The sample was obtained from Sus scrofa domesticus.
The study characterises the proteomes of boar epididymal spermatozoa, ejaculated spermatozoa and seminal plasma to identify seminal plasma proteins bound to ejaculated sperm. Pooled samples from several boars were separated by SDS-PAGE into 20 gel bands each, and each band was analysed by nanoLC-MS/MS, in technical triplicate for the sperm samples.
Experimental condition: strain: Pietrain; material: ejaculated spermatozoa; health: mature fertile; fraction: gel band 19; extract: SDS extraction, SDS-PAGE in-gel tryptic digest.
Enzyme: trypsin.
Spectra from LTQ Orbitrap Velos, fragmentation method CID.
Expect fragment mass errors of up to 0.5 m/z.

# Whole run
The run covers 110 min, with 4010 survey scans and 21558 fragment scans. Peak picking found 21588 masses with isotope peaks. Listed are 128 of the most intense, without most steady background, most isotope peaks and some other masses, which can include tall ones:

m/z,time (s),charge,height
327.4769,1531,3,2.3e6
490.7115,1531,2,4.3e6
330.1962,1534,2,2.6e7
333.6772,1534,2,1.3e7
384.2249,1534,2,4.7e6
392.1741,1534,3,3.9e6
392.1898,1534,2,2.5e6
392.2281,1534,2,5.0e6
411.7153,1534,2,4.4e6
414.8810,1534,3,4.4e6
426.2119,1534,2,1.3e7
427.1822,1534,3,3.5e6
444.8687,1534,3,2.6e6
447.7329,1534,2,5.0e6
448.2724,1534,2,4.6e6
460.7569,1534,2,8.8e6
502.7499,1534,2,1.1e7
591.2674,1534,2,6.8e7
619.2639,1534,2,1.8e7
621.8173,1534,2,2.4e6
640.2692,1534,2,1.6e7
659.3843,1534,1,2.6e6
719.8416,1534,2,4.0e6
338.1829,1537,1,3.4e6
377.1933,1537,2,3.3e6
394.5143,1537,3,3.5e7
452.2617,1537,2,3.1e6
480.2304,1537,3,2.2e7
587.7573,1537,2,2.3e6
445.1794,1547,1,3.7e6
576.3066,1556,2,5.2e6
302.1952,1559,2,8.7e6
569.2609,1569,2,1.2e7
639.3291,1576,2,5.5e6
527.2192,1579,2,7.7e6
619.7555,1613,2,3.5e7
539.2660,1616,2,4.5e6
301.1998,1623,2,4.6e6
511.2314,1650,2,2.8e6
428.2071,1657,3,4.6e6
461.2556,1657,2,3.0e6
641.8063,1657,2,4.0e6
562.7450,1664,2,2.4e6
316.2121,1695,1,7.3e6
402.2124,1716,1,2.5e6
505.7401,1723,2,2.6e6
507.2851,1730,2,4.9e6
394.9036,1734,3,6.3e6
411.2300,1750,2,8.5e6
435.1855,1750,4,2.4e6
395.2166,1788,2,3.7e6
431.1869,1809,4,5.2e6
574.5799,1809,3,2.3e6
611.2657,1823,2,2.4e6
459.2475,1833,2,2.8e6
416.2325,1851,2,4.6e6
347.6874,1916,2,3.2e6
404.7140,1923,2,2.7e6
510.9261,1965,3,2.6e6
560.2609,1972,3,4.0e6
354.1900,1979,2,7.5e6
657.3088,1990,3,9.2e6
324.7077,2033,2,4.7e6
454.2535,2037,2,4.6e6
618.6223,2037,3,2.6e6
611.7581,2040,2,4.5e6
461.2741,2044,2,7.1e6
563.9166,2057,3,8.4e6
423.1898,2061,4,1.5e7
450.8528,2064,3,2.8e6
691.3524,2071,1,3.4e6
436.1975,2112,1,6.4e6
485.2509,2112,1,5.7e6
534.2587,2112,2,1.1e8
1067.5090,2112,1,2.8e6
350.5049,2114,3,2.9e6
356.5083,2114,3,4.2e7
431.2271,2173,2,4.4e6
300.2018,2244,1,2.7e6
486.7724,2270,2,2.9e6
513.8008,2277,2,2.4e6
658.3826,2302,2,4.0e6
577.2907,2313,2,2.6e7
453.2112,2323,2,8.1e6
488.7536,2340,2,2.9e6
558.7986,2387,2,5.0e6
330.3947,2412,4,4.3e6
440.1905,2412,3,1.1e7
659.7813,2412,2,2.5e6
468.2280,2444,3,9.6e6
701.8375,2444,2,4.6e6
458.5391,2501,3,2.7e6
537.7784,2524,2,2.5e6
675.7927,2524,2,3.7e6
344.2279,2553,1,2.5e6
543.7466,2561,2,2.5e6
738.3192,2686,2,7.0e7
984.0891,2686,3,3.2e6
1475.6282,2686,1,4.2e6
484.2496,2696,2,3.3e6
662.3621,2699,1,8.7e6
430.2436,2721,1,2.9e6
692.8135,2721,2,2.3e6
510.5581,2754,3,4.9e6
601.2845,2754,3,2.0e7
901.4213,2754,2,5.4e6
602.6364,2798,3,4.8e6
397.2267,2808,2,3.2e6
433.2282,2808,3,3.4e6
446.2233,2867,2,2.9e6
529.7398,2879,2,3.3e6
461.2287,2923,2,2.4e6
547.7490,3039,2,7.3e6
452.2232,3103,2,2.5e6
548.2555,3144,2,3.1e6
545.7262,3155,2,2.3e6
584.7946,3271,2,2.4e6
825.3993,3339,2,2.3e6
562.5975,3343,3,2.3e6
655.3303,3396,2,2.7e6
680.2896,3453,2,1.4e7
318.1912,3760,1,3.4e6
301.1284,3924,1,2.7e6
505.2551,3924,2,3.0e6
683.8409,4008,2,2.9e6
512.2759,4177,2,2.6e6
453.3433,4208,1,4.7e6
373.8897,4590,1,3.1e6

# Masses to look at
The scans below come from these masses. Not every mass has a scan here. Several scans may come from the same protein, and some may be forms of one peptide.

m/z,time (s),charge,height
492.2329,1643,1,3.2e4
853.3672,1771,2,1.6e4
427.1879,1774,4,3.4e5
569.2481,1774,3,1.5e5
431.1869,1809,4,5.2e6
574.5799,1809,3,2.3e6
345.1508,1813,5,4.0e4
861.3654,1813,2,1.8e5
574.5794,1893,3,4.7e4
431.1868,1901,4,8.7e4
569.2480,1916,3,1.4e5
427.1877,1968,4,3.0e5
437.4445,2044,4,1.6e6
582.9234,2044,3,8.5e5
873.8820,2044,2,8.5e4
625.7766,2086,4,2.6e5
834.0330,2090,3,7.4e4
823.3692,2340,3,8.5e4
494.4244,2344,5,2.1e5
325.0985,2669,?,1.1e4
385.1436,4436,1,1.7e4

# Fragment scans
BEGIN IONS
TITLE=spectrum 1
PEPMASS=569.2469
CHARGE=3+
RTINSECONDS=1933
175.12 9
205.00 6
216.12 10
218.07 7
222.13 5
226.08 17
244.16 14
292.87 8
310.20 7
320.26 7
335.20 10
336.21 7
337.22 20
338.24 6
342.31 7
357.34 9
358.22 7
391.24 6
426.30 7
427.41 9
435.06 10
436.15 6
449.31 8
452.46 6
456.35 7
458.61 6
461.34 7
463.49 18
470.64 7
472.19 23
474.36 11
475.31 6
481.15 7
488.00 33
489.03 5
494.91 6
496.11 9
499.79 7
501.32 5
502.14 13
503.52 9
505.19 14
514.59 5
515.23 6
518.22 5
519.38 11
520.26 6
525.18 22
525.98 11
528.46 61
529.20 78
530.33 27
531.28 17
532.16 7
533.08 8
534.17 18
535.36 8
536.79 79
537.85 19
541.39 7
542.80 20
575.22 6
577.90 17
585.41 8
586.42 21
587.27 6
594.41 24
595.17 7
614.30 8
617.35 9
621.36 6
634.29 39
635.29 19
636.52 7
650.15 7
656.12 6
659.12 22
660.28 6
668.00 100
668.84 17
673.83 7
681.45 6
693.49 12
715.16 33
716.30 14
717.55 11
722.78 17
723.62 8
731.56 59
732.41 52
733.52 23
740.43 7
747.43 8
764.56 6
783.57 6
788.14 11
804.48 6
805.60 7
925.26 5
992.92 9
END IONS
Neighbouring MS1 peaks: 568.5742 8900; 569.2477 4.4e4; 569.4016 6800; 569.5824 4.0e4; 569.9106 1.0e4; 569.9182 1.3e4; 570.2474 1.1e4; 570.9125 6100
Candidate: NEKFDFGH[Oxidation]WGHC[Carbamidomethyl]R
Confidence in the match: 70%
Peak labels:
  175.12 y1 +R
  335.20 y2 +C[Carbamidomethyl]
  472.19 y3 +H
  529.20 y4 +G
  715.16 y5 +W
  435.06 y6(2+) +H[Oxidation]
  925.26 y7 +G
  463.49 y7(2+)
  536.79 y8(2+) +F
  594.41 y9(2+) +D
  668.00 y10(2+) +F
  731.56 y11(2+) +K
  244.16 b2 +NE
  519.38 b4 +KF
  634.29 b5 +D
  496.11 b8(2+) +FGH[Oxidation]
  226.08 b2-H2O
  502.14 b4-NH3
  216.12 a2
  530.33 y4 M+1
  635.29 b5 M+1
  716.30 y5 M+1

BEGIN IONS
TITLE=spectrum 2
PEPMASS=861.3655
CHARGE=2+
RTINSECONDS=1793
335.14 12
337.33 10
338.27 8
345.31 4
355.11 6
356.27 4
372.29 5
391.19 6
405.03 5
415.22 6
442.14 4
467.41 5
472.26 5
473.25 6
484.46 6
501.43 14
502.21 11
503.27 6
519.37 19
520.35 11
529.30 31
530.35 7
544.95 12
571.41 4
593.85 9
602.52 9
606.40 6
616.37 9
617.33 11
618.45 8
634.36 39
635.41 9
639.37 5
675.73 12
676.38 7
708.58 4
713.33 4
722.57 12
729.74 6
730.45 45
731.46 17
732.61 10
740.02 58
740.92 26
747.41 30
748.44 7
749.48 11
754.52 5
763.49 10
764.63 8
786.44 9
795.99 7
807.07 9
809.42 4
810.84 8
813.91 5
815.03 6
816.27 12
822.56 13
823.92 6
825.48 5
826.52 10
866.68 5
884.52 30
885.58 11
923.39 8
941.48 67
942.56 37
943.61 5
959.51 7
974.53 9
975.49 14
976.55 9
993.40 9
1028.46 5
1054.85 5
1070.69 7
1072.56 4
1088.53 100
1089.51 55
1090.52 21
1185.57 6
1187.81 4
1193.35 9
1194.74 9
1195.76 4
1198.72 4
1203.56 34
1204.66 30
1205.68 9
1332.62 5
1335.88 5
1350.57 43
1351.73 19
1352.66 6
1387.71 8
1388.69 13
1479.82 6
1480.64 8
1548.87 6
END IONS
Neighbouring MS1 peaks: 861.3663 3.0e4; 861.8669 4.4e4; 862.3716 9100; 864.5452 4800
Candidate: NEKFDFGHW[Dioxidation]GHC[Carbamidomethyl]R
Confidence in the match: 90%
Peak labels:
  335.14 y2 +C[Carbamidomethyl]R
  472.26 y3 +H
  529.30 y4 +G
  747.41 y5 +W[Dioxidation]
  884.52 y6 +H
  941.48 y7 +G
  1088.53 y8 +F
  544.95 y8(2+)
  1203.56 y9 +D
  602.52 y9(2+)
  1350.57 y10 +F
  740.02 y11(2+) +K
  372.29 b3 +NEK
  519.37 b4 +F
  634.36 b5 +D
  975.49 b8 +FGH
  1387.71 b11 +W[Dioxidation]GH
  1185.57 y9-H2O
  1332.62 y10-H2O
  501.43 b4-H2O
  616.37 b5-H2O
  617.33 b5-NH3
  763.49 b6-H2O
  606.40 a5
  530.35 y4 M+1
  635.41 b5 M+1
  748.44 y5 M+1
  885.58 y6 M+1
  942.56 y7 M+1
  976.55 b8 M+1
  1089.51 y8 M+1
  1204.66 y9 M+1
  1351.73 y10 M+1

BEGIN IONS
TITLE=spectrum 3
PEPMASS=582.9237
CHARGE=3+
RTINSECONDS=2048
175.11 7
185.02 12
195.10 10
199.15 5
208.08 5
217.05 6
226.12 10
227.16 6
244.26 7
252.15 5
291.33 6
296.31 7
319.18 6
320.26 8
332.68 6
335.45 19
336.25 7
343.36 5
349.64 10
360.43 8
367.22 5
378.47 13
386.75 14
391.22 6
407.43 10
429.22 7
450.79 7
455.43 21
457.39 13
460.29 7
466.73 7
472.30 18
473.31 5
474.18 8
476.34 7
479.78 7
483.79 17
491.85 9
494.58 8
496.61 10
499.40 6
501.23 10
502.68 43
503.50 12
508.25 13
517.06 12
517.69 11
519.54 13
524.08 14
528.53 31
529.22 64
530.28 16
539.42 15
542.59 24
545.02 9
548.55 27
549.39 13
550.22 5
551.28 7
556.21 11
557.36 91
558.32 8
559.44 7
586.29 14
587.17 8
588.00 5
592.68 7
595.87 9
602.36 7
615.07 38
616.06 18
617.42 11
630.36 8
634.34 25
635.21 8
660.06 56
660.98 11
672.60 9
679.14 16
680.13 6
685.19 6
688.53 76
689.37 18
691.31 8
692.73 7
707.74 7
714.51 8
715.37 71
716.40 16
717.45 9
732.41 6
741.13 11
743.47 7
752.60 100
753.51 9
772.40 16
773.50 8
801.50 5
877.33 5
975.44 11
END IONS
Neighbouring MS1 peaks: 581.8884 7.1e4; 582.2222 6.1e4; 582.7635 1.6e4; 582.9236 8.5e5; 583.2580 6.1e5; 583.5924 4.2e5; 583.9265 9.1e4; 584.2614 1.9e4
Candidate: NEKFDFGHWGH[Carbamidomethyl]C[Carbamidomethyl]R
Confidence in the match: 50%
Other possibilities: NEKFDFGH[Carbamidomethyl]WGHC[Carbamidomethyl]R [25%]
Peak labels for the leading candidate:
  175.11 y1 +R
  529.22 y3 +H[Carbamidomethyl]C[Carbamidomethyl]
  586.29 y4 +G
  772.40 y5 +W
  386.75 y5(2+)
  455.43 y6(2+) +H
  483.79 y7(2+) +G
  557.36 y8(2+) +F
  615.07 y9(2+) +D
  688.53 y10(2+) +F
  752.60 y11(2+) +K
  244.26 b2 +NE
  634.34 b5 +KFD
  391.22 b6(2+) +F
  975.44 b8 +GH
  226.12 b2-H2O
  530.28 y3 M+1
  635.21 b5 M+1
  773.50 y5 M+1

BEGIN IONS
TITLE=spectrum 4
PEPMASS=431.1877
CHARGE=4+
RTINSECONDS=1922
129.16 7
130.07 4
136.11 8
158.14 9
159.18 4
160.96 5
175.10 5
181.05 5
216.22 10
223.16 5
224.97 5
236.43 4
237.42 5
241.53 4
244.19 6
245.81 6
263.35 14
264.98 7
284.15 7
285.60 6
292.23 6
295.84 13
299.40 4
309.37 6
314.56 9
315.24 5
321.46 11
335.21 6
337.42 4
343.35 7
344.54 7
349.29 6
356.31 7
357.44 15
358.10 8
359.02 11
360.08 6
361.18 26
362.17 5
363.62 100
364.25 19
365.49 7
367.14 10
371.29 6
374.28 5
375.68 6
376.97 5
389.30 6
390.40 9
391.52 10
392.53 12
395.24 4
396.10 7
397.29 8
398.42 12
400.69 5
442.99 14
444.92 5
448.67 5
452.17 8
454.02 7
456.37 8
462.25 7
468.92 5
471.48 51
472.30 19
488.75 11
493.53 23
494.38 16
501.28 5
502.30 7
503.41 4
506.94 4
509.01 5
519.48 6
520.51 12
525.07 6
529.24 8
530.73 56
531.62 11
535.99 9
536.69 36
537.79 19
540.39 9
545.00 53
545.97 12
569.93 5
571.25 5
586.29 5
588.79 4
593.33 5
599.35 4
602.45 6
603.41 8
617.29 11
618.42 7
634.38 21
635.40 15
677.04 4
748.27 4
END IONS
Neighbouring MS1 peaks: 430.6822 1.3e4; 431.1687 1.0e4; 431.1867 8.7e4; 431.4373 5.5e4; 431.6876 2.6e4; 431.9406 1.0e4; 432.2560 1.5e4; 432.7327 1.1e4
Same neutral mass as scan 2, at another charge, but 2 min later. Shared peaks include that scan's b5, y2, y4 and y8(2+).
Candidate: NEKFDFGHW[Dioxidation]GHC[Carbamidomethyl]R
Confidence in the match: 85%
Peak labels:
  175.10 y1 +R
  335.21 y2 +C[Carbamidomethyl]
  529.24 y4 +GH
  442.99 y6(2+) +HW[Dioxidation]
  471.48 y7(2+) +G
  545.00 y8(2+) +F
  363.62 y8(3+)
  536.69 y12(3+)
  244.19 b2 +NE
  634.38 b5 +KFD
  391.52 b6(2+) +F
  158.14 y1-NH3
  216.22 a2

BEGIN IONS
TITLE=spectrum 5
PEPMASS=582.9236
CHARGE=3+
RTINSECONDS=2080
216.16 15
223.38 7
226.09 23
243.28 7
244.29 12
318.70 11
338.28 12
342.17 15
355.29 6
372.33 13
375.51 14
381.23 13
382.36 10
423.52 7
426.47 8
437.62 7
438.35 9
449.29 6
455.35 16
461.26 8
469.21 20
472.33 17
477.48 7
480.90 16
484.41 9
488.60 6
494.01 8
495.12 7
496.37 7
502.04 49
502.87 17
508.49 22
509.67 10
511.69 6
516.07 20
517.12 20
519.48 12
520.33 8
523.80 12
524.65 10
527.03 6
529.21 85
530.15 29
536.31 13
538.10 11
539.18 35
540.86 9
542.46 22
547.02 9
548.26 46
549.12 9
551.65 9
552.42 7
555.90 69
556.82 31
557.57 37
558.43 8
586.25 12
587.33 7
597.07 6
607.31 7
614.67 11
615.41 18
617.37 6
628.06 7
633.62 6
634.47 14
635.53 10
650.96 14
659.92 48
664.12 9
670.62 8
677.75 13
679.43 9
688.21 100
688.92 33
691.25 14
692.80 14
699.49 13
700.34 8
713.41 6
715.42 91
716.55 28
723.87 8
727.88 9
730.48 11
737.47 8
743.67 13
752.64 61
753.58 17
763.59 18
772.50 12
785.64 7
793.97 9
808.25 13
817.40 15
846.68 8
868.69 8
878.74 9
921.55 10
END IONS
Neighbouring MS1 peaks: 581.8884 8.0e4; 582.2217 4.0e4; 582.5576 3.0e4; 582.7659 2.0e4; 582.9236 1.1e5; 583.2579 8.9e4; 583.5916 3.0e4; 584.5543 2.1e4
Compared with scan 4, this peptide measures about 25.03 Da heavier. The peaks in common include that scan's b2, b5 and y4. Moved by the same mass, divided by the ion's charge: that scan's y8(2+) to 557.57.
Candidate: NEKFDFGH[Carbamidomethyl]WGHC[Carbamidomethyl]R
Confidence in the match: 60%
Other possibilities: NEKFDFGHWGH[Carbamidomethyl]C[Carbamidomethyl]R [10%]
Peak labels for the leading candidate:
  472.33 y3 +HC[Carbamidomethyl]R
  529.21 y4 +G
  715.42 y5 +W
  557.57 y8(2+) +FGH[Carbamidomethyl]
  688.21 y10(2+) +FD
  752.64 y11(2+) +K
  502.04 y11(3+)
  244.29 b2 +NE
  372.33 b3 +K
  519.48 b4 +F
  634.47 b5 +D
  517.12 b8(2+) +FGH[Carbamidomethyl]
  355.29 b3-NH3
  617.37 b5-NH3
  216.16 a2
  455.35 y6(2+) or y3-NH3
  530.15 y4 M+1
  716.55 y5 M+1

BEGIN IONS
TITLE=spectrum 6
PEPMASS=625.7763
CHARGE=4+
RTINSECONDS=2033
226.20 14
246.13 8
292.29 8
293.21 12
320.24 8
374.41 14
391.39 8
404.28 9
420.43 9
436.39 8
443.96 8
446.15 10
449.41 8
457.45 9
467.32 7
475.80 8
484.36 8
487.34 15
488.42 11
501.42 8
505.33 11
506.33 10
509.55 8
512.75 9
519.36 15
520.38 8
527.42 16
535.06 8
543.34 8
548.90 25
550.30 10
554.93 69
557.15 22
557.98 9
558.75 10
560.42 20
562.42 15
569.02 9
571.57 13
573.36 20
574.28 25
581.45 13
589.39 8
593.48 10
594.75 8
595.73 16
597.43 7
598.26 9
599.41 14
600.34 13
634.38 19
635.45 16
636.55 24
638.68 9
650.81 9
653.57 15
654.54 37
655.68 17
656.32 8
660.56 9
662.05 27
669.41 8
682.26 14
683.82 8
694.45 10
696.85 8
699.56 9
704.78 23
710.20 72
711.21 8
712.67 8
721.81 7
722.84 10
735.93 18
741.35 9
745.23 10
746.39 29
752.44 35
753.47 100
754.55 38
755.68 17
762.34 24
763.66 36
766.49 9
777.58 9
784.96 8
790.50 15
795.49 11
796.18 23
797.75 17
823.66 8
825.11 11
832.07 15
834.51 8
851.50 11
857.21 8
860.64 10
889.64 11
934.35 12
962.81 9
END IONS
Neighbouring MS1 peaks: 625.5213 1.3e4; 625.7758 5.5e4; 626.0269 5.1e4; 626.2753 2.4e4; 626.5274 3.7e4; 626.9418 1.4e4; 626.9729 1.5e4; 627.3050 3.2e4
Against scan 4, the neutral mass is about 778.35 Da heavier. Shared peaks include scan 4's b5 and b6(2+). Shifted by that mass, divided by the ion's charge: that scan's y6(2+) to 832.07 (y13(2+) here), y7(2+) to 860.64 (y14(2+) here).
Candidate: NEKFDFGHW[Dioxidation]GHC[Carbamidomethyl]REYTSAAR
Confidence in the match: 85%
Peak labels:
  246.13 y2 +AR
  404.28 y4 +SA
  505.33 y5 +T
  654.54 y11(2+)
  763.66 y12(2+) +W[Dioxidation]
  832.07 y13(2+) +H
  554.93 y13(3+)
  860.64 y14(2+) +G
  519.36 b4
  634.38 b5 +D
  391.39 b6(2+) +F
  597.43 b9(2+) +GHW[Dioxidation]
  694.45 b11(2+) +GH
  752.44 b18(3+)
  753.47 y18(3+) or a6

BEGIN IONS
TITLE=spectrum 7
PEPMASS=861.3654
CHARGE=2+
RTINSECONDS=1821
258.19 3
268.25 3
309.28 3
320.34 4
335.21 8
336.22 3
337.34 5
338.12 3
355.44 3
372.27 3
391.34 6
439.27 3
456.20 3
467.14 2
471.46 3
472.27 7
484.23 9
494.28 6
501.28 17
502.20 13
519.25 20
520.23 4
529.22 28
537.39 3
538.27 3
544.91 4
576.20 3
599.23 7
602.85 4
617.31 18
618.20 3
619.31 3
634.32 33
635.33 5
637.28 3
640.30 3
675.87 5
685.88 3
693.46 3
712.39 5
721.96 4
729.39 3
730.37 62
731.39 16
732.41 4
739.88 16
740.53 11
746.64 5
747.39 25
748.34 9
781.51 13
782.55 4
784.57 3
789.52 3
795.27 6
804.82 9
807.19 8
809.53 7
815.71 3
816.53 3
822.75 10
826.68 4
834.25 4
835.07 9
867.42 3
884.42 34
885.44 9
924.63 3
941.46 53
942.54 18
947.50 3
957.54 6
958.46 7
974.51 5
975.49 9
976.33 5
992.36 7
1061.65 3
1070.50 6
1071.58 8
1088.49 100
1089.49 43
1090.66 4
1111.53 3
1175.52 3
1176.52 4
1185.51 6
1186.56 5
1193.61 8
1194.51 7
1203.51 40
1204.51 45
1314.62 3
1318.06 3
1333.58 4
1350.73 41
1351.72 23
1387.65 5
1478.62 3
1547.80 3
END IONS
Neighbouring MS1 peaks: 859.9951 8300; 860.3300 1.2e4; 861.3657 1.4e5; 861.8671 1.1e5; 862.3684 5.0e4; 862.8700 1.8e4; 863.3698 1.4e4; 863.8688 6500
Same precursor as scan 2 and at about the same time. Shared peaks include scan 2's y4, y5, y6, y7, y8, y9, y10 and y11(2+).
Candidate: NEKFDFGHW[Dioxidation]GHC[Carbamidomethyl]R
Confidence in the match: 90%
Peak labels:
  335.21 y2 +C[Carbamidomethyl]R
  472.27 y3 +H
  529.22 y4 +G
  747.39 y5 +W[Dioxidation]
  884.42 y6 +H
  941.46 y7 +G
  1088.49 y8 +F
  1203.51 y9 +D
  1350.73 y10 +F
  675.87 y10(2+)
  1478.62 y11 +K
  739.88 y11(2+)
  804.82 y12(2+) +E
  372.27 b3 +NEK
  519.25 b4 +F
  634.32 b5 +D
  781.51 b6 +F
  975.49 b8 +GH
  1193.61 b9 +W[Dioxidation]
  1387.65 b11 +GH
  1547.80 b12 +C[Carbamidomethyl]
  729.39 y5-H2O
  730.37 y5-NH3
  867.42 y6-NH3
  1070.50 y8-H2O
  1185.51 y9-H2O
  1333.58 y10-NH3
  501.28 b4-H2O
  617.31 b5-NH3
  957.54 b8-H2O
  958.46 b8-NH3
  1175.52 b9-H2O
  1176.52 b9-NH3
  947.50 a8
  520.23 b4 M+1
  618.20 b5-NH3 M+1
  635.33 b5 M+1
  731.39 y5-NH3 M+1
  748.34 y5 M+1
  782.55 b6 M+1
  885.44 y6 M+1
  942.54 y7 M+1
  976.33 b8 M+1
  1089.49 y8 M+1
  1194.51 b9 M+1
  1351.72 y10 M+1

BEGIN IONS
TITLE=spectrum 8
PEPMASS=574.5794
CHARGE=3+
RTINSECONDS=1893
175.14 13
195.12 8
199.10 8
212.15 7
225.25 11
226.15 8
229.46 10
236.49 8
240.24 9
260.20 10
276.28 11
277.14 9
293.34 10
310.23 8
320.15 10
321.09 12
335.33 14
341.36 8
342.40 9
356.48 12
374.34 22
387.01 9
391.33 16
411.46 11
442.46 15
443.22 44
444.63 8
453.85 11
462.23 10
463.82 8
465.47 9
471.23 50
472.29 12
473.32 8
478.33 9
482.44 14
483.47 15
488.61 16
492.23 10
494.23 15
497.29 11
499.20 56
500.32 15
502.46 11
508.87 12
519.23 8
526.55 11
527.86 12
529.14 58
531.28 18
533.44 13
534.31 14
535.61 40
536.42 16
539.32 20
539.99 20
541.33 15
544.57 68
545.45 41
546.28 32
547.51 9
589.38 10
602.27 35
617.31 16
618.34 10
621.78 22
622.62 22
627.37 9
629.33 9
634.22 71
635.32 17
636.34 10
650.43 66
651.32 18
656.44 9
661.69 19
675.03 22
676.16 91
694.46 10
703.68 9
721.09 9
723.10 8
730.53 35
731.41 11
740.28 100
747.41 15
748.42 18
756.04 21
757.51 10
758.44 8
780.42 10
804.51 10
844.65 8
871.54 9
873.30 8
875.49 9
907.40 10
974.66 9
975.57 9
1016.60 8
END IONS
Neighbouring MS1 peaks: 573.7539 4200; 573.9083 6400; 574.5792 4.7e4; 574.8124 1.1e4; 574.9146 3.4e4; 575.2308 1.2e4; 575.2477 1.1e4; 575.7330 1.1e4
The same neutral mass as scan 2, at another charge, but 2 min later. Recurring here: that scan's b4, b5, y2, y4, y5, y8(2+), y9(2+) and y11(2+).
Candidate: NEKFDFGHW[Dioxidation]GHC[Carbamidomethyl]R
Confidence in the match: 90%
Peak labels:
  175.14 y1 +R
  335.33 y2 +C[Carbamidomethyl]
  236.49 y3(2+) +H
  529.14 y4 +G
  747.41 y5 +W[Dioxidation]
  471.23 y7(2+) +GH
  544.57 y8(2+) +F
  602.27 y9(2+) +D
  676.16 y10(2+) +F
  740.28 y11(2+) +K
  804.51 y12(2+) +E
  519.23 b4
  260.20 b4(2+)
  634.22 b5 +D
  391.33 b6(2+) +F
  694.46 b11(2+)
  635.32 b5 M+1

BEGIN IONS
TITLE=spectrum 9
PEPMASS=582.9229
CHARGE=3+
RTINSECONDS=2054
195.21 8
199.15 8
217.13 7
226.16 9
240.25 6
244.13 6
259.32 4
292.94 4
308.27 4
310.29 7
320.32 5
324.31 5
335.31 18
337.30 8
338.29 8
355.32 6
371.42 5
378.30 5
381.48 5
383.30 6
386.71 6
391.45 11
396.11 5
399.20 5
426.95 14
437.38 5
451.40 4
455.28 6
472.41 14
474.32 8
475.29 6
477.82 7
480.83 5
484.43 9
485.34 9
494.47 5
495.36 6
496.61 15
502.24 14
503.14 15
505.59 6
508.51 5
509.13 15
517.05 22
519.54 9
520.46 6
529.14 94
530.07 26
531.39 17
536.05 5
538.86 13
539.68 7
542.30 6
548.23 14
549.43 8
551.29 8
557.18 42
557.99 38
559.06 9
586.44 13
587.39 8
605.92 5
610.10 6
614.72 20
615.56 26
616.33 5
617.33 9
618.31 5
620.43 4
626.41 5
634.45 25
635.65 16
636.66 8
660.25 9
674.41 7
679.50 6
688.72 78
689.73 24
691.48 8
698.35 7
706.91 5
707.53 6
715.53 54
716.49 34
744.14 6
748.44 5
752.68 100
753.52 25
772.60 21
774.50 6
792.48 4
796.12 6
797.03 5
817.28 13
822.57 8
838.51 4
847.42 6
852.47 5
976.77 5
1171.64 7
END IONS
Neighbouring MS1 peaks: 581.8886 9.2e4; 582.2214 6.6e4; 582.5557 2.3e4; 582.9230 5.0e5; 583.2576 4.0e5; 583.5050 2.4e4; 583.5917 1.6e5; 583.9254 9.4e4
Relative to scan 4, the neutral mass is about 25.03 Da heavier. Shared peaks include that scan's b2, b5, b6(2+), y2 and y4. Moved by the same mass, divided by the ion's charge: scan 4's y8(2+) to 557.18.
Candidate: NEKFDFGH[Carbamidomethyl]WGHC[Carbamidomethyl]R
Confidence in the match: 55%
Other possibilities: NEKFDFGHWGH[Carbamidomethyl]C[Carbamidomethyl]R [10%]
Peak labels for the leading candidate:
  335.31 y2 +C[Carbamidomethyl]R
  472.41 y3 +H
  529.14 y4 +G
  715.53 y5 +W
  557.18 y8(2+) +FGH[Carbamidomethyl]
  614.72 y9(2+) +D
  688.72 y10(2+) +F
  752.68 y11(2+) +K
  817.28 y12(2+) +E
  244.13 b2 +NE
  519.54 b4 +KF
  634.45 b5 +D
  391.45 b6(2+) +F
  838.51 b7 +G
  517.05 b8(2+) +H[Carbamidomethyl]
  610.10 b9(2+) +W
  706.91 b11(2+) +GH
  226.16 b2-H2O
  355.32 b3-NH3
  617.33 b5-NH3
  502.24 y11(3+) or b4-NH3
  530.07 y4 M+1
  618.31 b5-NH3 M+1

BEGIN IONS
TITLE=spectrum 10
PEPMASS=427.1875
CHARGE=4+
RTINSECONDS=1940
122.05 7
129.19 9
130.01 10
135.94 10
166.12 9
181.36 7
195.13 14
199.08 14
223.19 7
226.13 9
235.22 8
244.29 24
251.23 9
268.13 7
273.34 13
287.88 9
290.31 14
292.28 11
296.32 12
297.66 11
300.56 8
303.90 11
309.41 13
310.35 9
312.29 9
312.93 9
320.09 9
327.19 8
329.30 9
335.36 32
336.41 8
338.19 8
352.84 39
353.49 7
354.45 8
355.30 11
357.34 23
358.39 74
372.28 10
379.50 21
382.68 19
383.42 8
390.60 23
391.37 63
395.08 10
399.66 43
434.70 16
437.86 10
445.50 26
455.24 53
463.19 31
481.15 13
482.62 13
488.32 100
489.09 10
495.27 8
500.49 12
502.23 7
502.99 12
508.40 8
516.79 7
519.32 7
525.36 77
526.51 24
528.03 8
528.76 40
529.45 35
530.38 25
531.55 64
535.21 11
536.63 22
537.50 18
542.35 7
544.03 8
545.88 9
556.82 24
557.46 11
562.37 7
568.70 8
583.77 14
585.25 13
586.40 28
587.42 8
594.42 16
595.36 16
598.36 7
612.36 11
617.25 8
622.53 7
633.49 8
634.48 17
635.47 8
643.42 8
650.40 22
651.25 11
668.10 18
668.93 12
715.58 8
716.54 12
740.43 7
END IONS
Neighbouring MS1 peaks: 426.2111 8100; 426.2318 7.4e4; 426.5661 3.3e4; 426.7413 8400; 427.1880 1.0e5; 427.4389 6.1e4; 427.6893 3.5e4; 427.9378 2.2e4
Candidate: no reliable match

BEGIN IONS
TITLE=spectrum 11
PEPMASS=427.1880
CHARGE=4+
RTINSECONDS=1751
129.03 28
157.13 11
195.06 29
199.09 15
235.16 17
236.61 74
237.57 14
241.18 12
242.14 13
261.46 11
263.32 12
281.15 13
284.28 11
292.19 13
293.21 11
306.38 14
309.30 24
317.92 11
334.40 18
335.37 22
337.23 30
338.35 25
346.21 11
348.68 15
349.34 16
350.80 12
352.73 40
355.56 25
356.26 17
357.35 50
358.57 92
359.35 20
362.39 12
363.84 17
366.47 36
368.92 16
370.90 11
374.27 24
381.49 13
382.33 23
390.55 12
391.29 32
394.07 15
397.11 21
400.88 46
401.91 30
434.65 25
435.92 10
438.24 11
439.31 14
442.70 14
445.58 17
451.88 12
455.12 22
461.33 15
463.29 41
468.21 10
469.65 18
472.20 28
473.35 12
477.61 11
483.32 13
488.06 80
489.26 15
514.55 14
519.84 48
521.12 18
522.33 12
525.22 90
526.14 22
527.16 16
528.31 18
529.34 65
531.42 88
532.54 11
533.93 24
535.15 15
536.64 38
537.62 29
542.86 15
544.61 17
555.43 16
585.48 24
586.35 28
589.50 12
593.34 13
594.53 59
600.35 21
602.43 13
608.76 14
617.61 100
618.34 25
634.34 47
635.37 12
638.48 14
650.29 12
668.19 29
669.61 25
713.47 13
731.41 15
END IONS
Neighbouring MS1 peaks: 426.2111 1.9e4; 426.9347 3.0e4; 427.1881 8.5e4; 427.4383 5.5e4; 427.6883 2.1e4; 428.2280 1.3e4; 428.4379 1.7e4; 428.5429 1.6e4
Compared with scan 7, this peptide measures about 15.99 Da lighter. Shared peaks include scan 7's b5, y3 and y4. Shifted by that mass: that scan's y5 to 731.41.
Candidate: NEKFDFGHW[Oxidation]GHC[Carbamidomethyl]R
Confidence in the match: 85%
Peak labels:
  472.20 y3 +HC[Carbamidomethyl]R
  236.61 y3(2+)
  529.34 y4 +G
  731.41 y5 +W[Oxidation]
  366.47 y5(2+)
  463.29 y7(2+) +GH
  536.64 y8(2+) +F
  358.57 y8(3+)
  594.53 y9(2+) +D
  531.42 y12(3+) +EKF
  634.34 b5
  391.29 b6(2+) +F
  589.50 b9(2+) +GHW[Oxidation]
  473.35 y3 M+1
  635.37 b5 M+1

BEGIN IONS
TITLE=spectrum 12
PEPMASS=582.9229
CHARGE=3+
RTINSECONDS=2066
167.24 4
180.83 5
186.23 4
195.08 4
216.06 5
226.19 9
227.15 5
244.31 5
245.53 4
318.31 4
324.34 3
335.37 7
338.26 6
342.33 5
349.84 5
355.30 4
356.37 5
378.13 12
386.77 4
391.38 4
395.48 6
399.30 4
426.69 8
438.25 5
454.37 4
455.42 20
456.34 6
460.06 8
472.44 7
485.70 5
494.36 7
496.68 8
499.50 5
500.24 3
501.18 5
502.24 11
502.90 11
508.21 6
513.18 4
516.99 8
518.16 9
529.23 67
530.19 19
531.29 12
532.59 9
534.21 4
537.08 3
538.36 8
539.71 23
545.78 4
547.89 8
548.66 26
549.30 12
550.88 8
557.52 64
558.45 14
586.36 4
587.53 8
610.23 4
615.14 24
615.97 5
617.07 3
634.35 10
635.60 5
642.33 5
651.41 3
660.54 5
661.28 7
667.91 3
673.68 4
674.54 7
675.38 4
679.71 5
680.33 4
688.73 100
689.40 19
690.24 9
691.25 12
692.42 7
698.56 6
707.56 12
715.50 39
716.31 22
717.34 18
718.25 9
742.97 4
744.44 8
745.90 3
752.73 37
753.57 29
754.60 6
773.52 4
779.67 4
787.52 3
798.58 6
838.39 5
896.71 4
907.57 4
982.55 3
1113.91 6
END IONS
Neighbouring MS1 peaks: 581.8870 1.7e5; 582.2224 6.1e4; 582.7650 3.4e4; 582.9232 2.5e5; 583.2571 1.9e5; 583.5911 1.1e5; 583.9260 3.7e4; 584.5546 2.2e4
Compared with scan 4, this peptide measures about 25.03 Da heavier. Shared peaks include scan 4's b5 and y4. Shifted by that mass, divided by the ion's charge: scan 4's y6(2+) to 455.42, y8(2+) to 557.52.
Candidate: NEKFDFGH[Carbamidomethyl]WGHC[Carbamidomethyl]R
Confidence in the match: 60%
Peak labels:
  529.23 y4
  715.50 y5 +W
  455.42 y6(2+) +H[Carbamidomethyl]
  557.52 y8(2+) +FG
  615.14 y9(2+) +D
  688.73 y10(2+) +F
  752.73 y11(2+) +K
  634.35 b5
  838.39 b7 +FG
  226.19 b2-H2O
  502.24 b4-NH3 or y11(3+)
  530.19 y4 M+1
  716.31 y5 M+1

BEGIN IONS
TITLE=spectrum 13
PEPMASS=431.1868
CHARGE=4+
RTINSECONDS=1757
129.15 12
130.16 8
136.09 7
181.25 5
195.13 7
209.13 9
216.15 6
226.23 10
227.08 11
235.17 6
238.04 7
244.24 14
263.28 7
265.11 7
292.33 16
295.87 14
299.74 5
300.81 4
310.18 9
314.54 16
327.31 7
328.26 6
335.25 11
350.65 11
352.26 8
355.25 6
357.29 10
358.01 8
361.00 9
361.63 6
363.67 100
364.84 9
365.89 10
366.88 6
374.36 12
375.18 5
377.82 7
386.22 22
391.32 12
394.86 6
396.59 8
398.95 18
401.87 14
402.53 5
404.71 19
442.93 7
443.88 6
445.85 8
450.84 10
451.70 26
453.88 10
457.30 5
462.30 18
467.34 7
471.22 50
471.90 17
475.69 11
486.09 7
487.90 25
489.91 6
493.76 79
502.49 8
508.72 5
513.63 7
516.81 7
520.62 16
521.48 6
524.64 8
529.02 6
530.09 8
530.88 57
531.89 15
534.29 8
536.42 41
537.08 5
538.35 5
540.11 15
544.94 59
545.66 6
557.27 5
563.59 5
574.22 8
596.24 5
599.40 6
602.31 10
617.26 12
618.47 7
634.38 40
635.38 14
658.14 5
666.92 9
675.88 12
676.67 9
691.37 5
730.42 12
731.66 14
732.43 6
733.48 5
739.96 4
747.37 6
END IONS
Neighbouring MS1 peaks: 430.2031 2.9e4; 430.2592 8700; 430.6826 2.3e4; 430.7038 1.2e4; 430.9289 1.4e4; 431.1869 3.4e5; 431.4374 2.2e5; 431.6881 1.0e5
Same neutral mass as scan 2, at another charge. Recurring here: that scan's b5, y2, y5, y8(2+) and y9(2+).
Candidate: NEKFDFGHW[Dioxidation]GHC[Carbamidomethyl]R
Confidence in the match: 90%
Peak labels:
  335.25 y2 +C[Carbamidomethyl]R
  747.37 y5 +W[Dioxidation]GH
  471.22 y7(2+) +GH
  544.94 y8(2+) +F
  363.67 y8(3+)
  602.31 y9(2+) +D
  675.88 y10(2+) +F
  493.76 y11(3+) +K
  244.24 b2 +NE
  634.38 b5 +KFD
  391.32 b6(2+) +F
  226.23 b2-H2O
  216.15 a2
  635.38 b5 M+1

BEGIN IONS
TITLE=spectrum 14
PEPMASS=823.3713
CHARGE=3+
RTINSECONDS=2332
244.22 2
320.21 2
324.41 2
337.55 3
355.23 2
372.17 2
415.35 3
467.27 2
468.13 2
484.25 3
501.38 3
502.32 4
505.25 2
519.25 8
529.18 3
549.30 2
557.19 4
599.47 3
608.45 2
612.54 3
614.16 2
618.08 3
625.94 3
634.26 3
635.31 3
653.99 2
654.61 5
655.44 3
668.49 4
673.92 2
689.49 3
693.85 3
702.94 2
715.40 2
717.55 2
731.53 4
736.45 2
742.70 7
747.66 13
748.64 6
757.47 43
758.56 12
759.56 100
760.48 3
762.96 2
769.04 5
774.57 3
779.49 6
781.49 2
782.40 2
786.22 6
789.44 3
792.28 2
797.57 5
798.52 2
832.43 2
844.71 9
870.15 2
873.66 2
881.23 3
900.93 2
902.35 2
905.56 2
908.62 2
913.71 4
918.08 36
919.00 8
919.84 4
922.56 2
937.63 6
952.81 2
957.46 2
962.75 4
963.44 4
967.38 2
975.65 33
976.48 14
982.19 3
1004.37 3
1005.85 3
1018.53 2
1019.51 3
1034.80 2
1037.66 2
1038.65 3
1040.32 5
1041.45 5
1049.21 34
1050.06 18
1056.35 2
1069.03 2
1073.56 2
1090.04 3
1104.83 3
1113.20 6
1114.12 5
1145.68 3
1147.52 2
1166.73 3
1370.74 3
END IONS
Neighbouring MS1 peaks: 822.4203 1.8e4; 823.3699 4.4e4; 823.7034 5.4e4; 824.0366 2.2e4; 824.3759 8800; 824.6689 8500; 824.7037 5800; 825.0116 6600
Relative to scan 6, this peptide measures about 31.98 Da lighter. Recurring here: that scan's b4, b5 and y11(2+). Shifted by that mass, divided by the ion's charge: scan 6's y12(2+) to 747.66, y14(2+) to 844.71.
Candidate: NEKFDFGHWGHC[Carbamidomethyl]REYTSAAR
Confidence in the match: 99%
Peak labels:
  668.49 y6
  797.57 y7 +E
  625.94 y10(2+) +HC[Carbamidomethyl]R
  654.61 y11(2+) +G
  747.66 y12(2+) +W
  844.71 y14(2+) +GH
  918.08 y15(2+) +F
  1049.21 y17(2+) +FD
  1113.20 y18(2+) +K
  519.25 b4
  634.26 b5 +D
  900.93 b14(2+)
  501.38 b4-H2O
  502.32 b4-NH3
  957.46 b8-H2O
  759.56 b19-H2O(3+)
  975.65 y16(2+) or b8
  798.52 y7 M+1

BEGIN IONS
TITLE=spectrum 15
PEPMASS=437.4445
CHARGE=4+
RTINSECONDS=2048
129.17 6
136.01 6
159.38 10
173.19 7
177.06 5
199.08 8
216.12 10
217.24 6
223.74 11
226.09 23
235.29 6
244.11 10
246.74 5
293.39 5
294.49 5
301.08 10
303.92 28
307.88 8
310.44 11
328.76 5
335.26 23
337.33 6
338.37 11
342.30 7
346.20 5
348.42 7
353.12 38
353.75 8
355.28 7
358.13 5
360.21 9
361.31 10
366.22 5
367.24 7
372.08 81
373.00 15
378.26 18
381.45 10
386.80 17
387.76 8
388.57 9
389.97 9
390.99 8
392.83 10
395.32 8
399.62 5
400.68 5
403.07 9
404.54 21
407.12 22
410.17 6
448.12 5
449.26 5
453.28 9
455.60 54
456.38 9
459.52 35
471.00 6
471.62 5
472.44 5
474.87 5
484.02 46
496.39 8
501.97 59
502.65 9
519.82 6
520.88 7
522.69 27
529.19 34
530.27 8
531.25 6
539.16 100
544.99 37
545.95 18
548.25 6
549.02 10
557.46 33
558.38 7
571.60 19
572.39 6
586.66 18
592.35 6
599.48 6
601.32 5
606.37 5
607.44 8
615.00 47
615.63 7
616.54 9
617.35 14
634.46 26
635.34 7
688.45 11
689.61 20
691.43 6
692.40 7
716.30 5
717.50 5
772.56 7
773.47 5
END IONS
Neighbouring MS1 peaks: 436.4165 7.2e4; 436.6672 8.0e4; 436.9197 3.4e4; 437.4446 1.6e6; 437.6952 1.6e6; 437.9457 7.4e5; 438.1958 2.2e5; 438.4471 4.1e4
Compared with scan 4, this peptide measures about 25.03 Da heavier. The peaks in common include scan 4's b2, b5 and y2. Shifted by that mass, divided by the ion's charge: scan 4's y6(2+) to 455.60, y7(2+) to 484.02, y8(2+) to 557.46, y12(3+) to 544.99.
Candidate: NEKFDFGHWGH[Carbamidomethyl]C[Carbamidomethyl]R
Confidence in the match: 80%
Other possibilities: NEKFDFGH[Carbamidomethyl]WGHC[Carbamidomethyl]R [10%]
Peak labels for the leading candidate:
  335.26 y2 +C[Carbamidomethyl]R
  529.19 y3 +H[Carbamidomethyl]
  772.56 y5 +WG
  386.80 y5(2+)
  455.60 y6(2+) +H
  484.02 y7(2+) +G
  557.46 y8(2+) +F
  615.00 y9(2+) +D
  688.45 y10(2+) +F
  459.52 y10(3+)
  501.97 y11(3+) +K
  544.99 y12(3+) +E
  244.11 b2 +NE
  634.46 b5 +KFD
  226.09 b2-H2O
  617.35 b5-NH3
  216.12 a2
  372.08 y8(3+) or b3
  159.38 Imm-W
  530.27 y3 M+1
  635.34 b5 M+1

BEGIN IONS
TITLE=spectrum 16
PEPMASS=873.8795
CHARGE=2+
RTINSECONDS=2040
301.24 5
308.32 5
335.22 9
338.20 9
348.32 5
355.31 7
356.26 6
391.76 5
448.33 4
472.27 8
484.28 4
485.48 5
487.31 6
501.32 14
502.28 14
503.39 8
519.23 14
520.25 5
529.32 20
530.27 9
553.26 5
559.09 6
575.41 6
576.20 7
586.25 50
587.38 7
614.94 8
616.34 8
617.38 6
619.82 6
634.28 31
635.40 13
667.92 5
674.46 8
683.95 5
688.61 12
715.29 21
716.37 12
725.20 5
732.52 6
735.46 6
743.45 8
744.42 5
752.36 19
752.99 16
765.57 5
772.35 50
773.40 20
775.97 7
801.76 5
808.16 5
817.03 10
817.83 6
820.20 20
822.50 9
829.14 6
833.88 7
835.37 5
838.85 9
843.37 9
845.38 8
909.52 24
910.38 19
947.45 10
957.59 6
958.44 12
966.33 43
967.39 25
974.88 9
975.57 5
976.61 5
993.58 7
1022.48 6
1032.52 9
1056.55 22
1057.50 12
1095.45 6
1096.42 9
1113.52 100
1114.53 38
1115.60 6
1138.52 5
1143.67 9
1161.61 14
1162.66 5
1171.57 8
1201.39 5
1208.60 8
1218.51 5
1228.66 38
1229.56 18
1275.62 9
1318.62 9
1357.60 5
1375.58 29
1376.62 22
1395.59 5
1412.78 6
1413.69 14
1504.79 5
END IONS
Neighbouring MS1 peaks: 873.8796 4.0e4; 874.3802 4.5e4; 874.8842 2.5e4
Compared with scan 13, the neutral mass is about 25.03 Da heavier. Recurring here: scan 13's b5 and y2. Shifted by that mass, divided by the ion's charge: scan 13's y5 to 772.35, y9(2+) to 614.94.
Candidate: NEKFDFGHWGH[Carbamidomethyl]C[Carbamidomethyl]R
Confidence in the match: 65%
Other possibilities: NEKFDFGH[Carbamidomethyl]WGHC[Carbamidomethyl]R [5%]
Peak labels for the leading candidate:
  335.22 y2 +C[Carbamidomethyl]R
  529.32 y3 +H[Carbamidomethyl]
  586.25 y4 +G
  772.35 y5 +W
  909.52 y6 +H
  966.33 y7 +G
  1113.52 y8 +F
  1228.66 y9 +D
  614.94 y9(2+)
  1375.58 y10 +F
  752.36 y11(2+) +K
  817.03 y12(2+) +E
  519.23 b4
  634.28 b5 +D
  975.57 b8 +FGH
  1161.61 b9 +W
  1218.51 b10 +G
  1095.45 y8-H2O
  1096.42 y8-NH3
  1357.60 y10-H2O
  355.31 b3-NH3
  501.32 b4-H2O
  616.34 b5-H2O
  958.44 b8-NH3
  1395.59 b11-NH3
  947.45 a8
  520.25 b4 M+1
  530.27 y3 M+1
  587.38 y4 M+1
  635.40 b5 M+1
  773.40 y5 M+1
  967.39 y7 M+1
  1114.53 y8 M+1
  1162.66 b9 M+1
  1229.56 y9 M+1
  1376.62 y10 M+1

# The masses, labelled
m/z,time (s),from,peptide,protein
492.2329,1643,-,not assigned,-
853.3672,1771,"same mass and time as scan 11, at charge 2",NEKFDFGHW[Oxidation]GHC[Carbamidomethyl]R,Sperm-associated acrosin inhibitor (P26461)
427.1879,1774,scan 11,NEKFDFGHW[Oxidation]GHC[Carbamidomethyl]R,Sperm-associated acrosin inhibitor (P26461)
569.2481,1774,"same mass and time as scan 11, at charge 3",NEKFDFGHW[Oxidation]GHC[Carbamidomethyl]R,Sperm-associated acrosin inhibitor (P26461)
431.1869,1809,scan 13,NEKFDFGHW[Dioxidation]GHC[Carbamidomethyl]R,Sperm-associated acrosin inhibitor (P26461)
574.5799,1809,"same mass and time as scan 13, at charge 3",NEKFDFGHW[Dioxidation]GHC[Carbamidomethyl]R,Sperm-associated acrosin inhibitor (P26461)
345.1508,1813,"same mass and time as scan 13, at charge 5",NEKFDFGHW[Dioxidation]GHC[Carbamidomethyl]R,Sperm-associated acrosin inhibitor (P26461)
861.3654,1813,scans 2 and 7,NEKFDFGHW[Dioxidation]GHC[Carbamidomethyl]R,Sperm-associated acrosin inhibitor (P26461)
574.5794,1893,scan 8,NEKFDFGHW[Dioxidation]GHC[Carbamidomethyl]R,Sperm-associated acrosin inhibitor (P26461)
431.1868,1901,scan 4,NEKFDFGHW[Dioxidation]GHC[Carbamidomethyl]R,Sperm-associated acrosin inhibitor (P26461)
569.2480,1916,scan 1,NEKFDFGH[Oxidation]WGHC[Carbamidomethyl]R (uncertain),"Sperm-associated acrosin inhibitor (P26461), if the peptide is right"
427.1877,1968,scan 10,not assigned,-
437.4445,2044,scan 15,NEKFDFGHWGH[Carbamidomethyl]C[Carbamidomethyl]R (site uncertain),Sperm-associated acrosin inhibitor (P26461)
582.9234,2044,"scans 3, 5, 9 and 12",NEKFDFGH[Carbamidomethyl]WGHC[Carbamidomethyl]R (uncertain),"Sperm-associated acrosin inhibitor (P26461), if the peptide is right"
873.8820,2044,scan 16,NEKFDFGHWGH[Carbamidomethyl]C[Carbamidomethyl]R (uncertain),"Sperm-associated acrosin inhibitor (P26461), if the peptide is right"
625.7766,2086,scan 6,NEKFDFGHW[Dioxidation]GHC[Carbamidomethyl]REYTSAAR,Sperm-associated acrosin inhibitor (P26461)
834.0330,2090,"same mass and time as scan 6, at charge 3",NEKFDFGHW[Dioxidation]GHC[Carbamidomethyl]REYTSAAR,Sperm-associated acrosin inhibitor (P26461)
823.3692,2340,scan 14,NEKFDFGHWGHC[Carbamidomethyl]REYTSAAR,Sperm-associated acrosin inhibitor (P26461)
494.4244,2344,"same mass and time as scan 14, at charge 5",NEKFDFGHWGHC[Carbamidomethyl]REYTSAAR,Sperm-associated acrosin inhibitor (P26461)
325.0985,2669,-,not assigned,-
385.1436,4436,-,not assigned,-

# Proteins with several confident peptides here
- Scans 2, 4, 6, 7, 8, 11, 13, 14 and 15: 2 peptides of Sperm-associated acrosin inhibitor (P26461). These scans cover residues 77-96 of its 97 residues. Scans 1, 3, 5, 9, 12 and 16 may belong here too.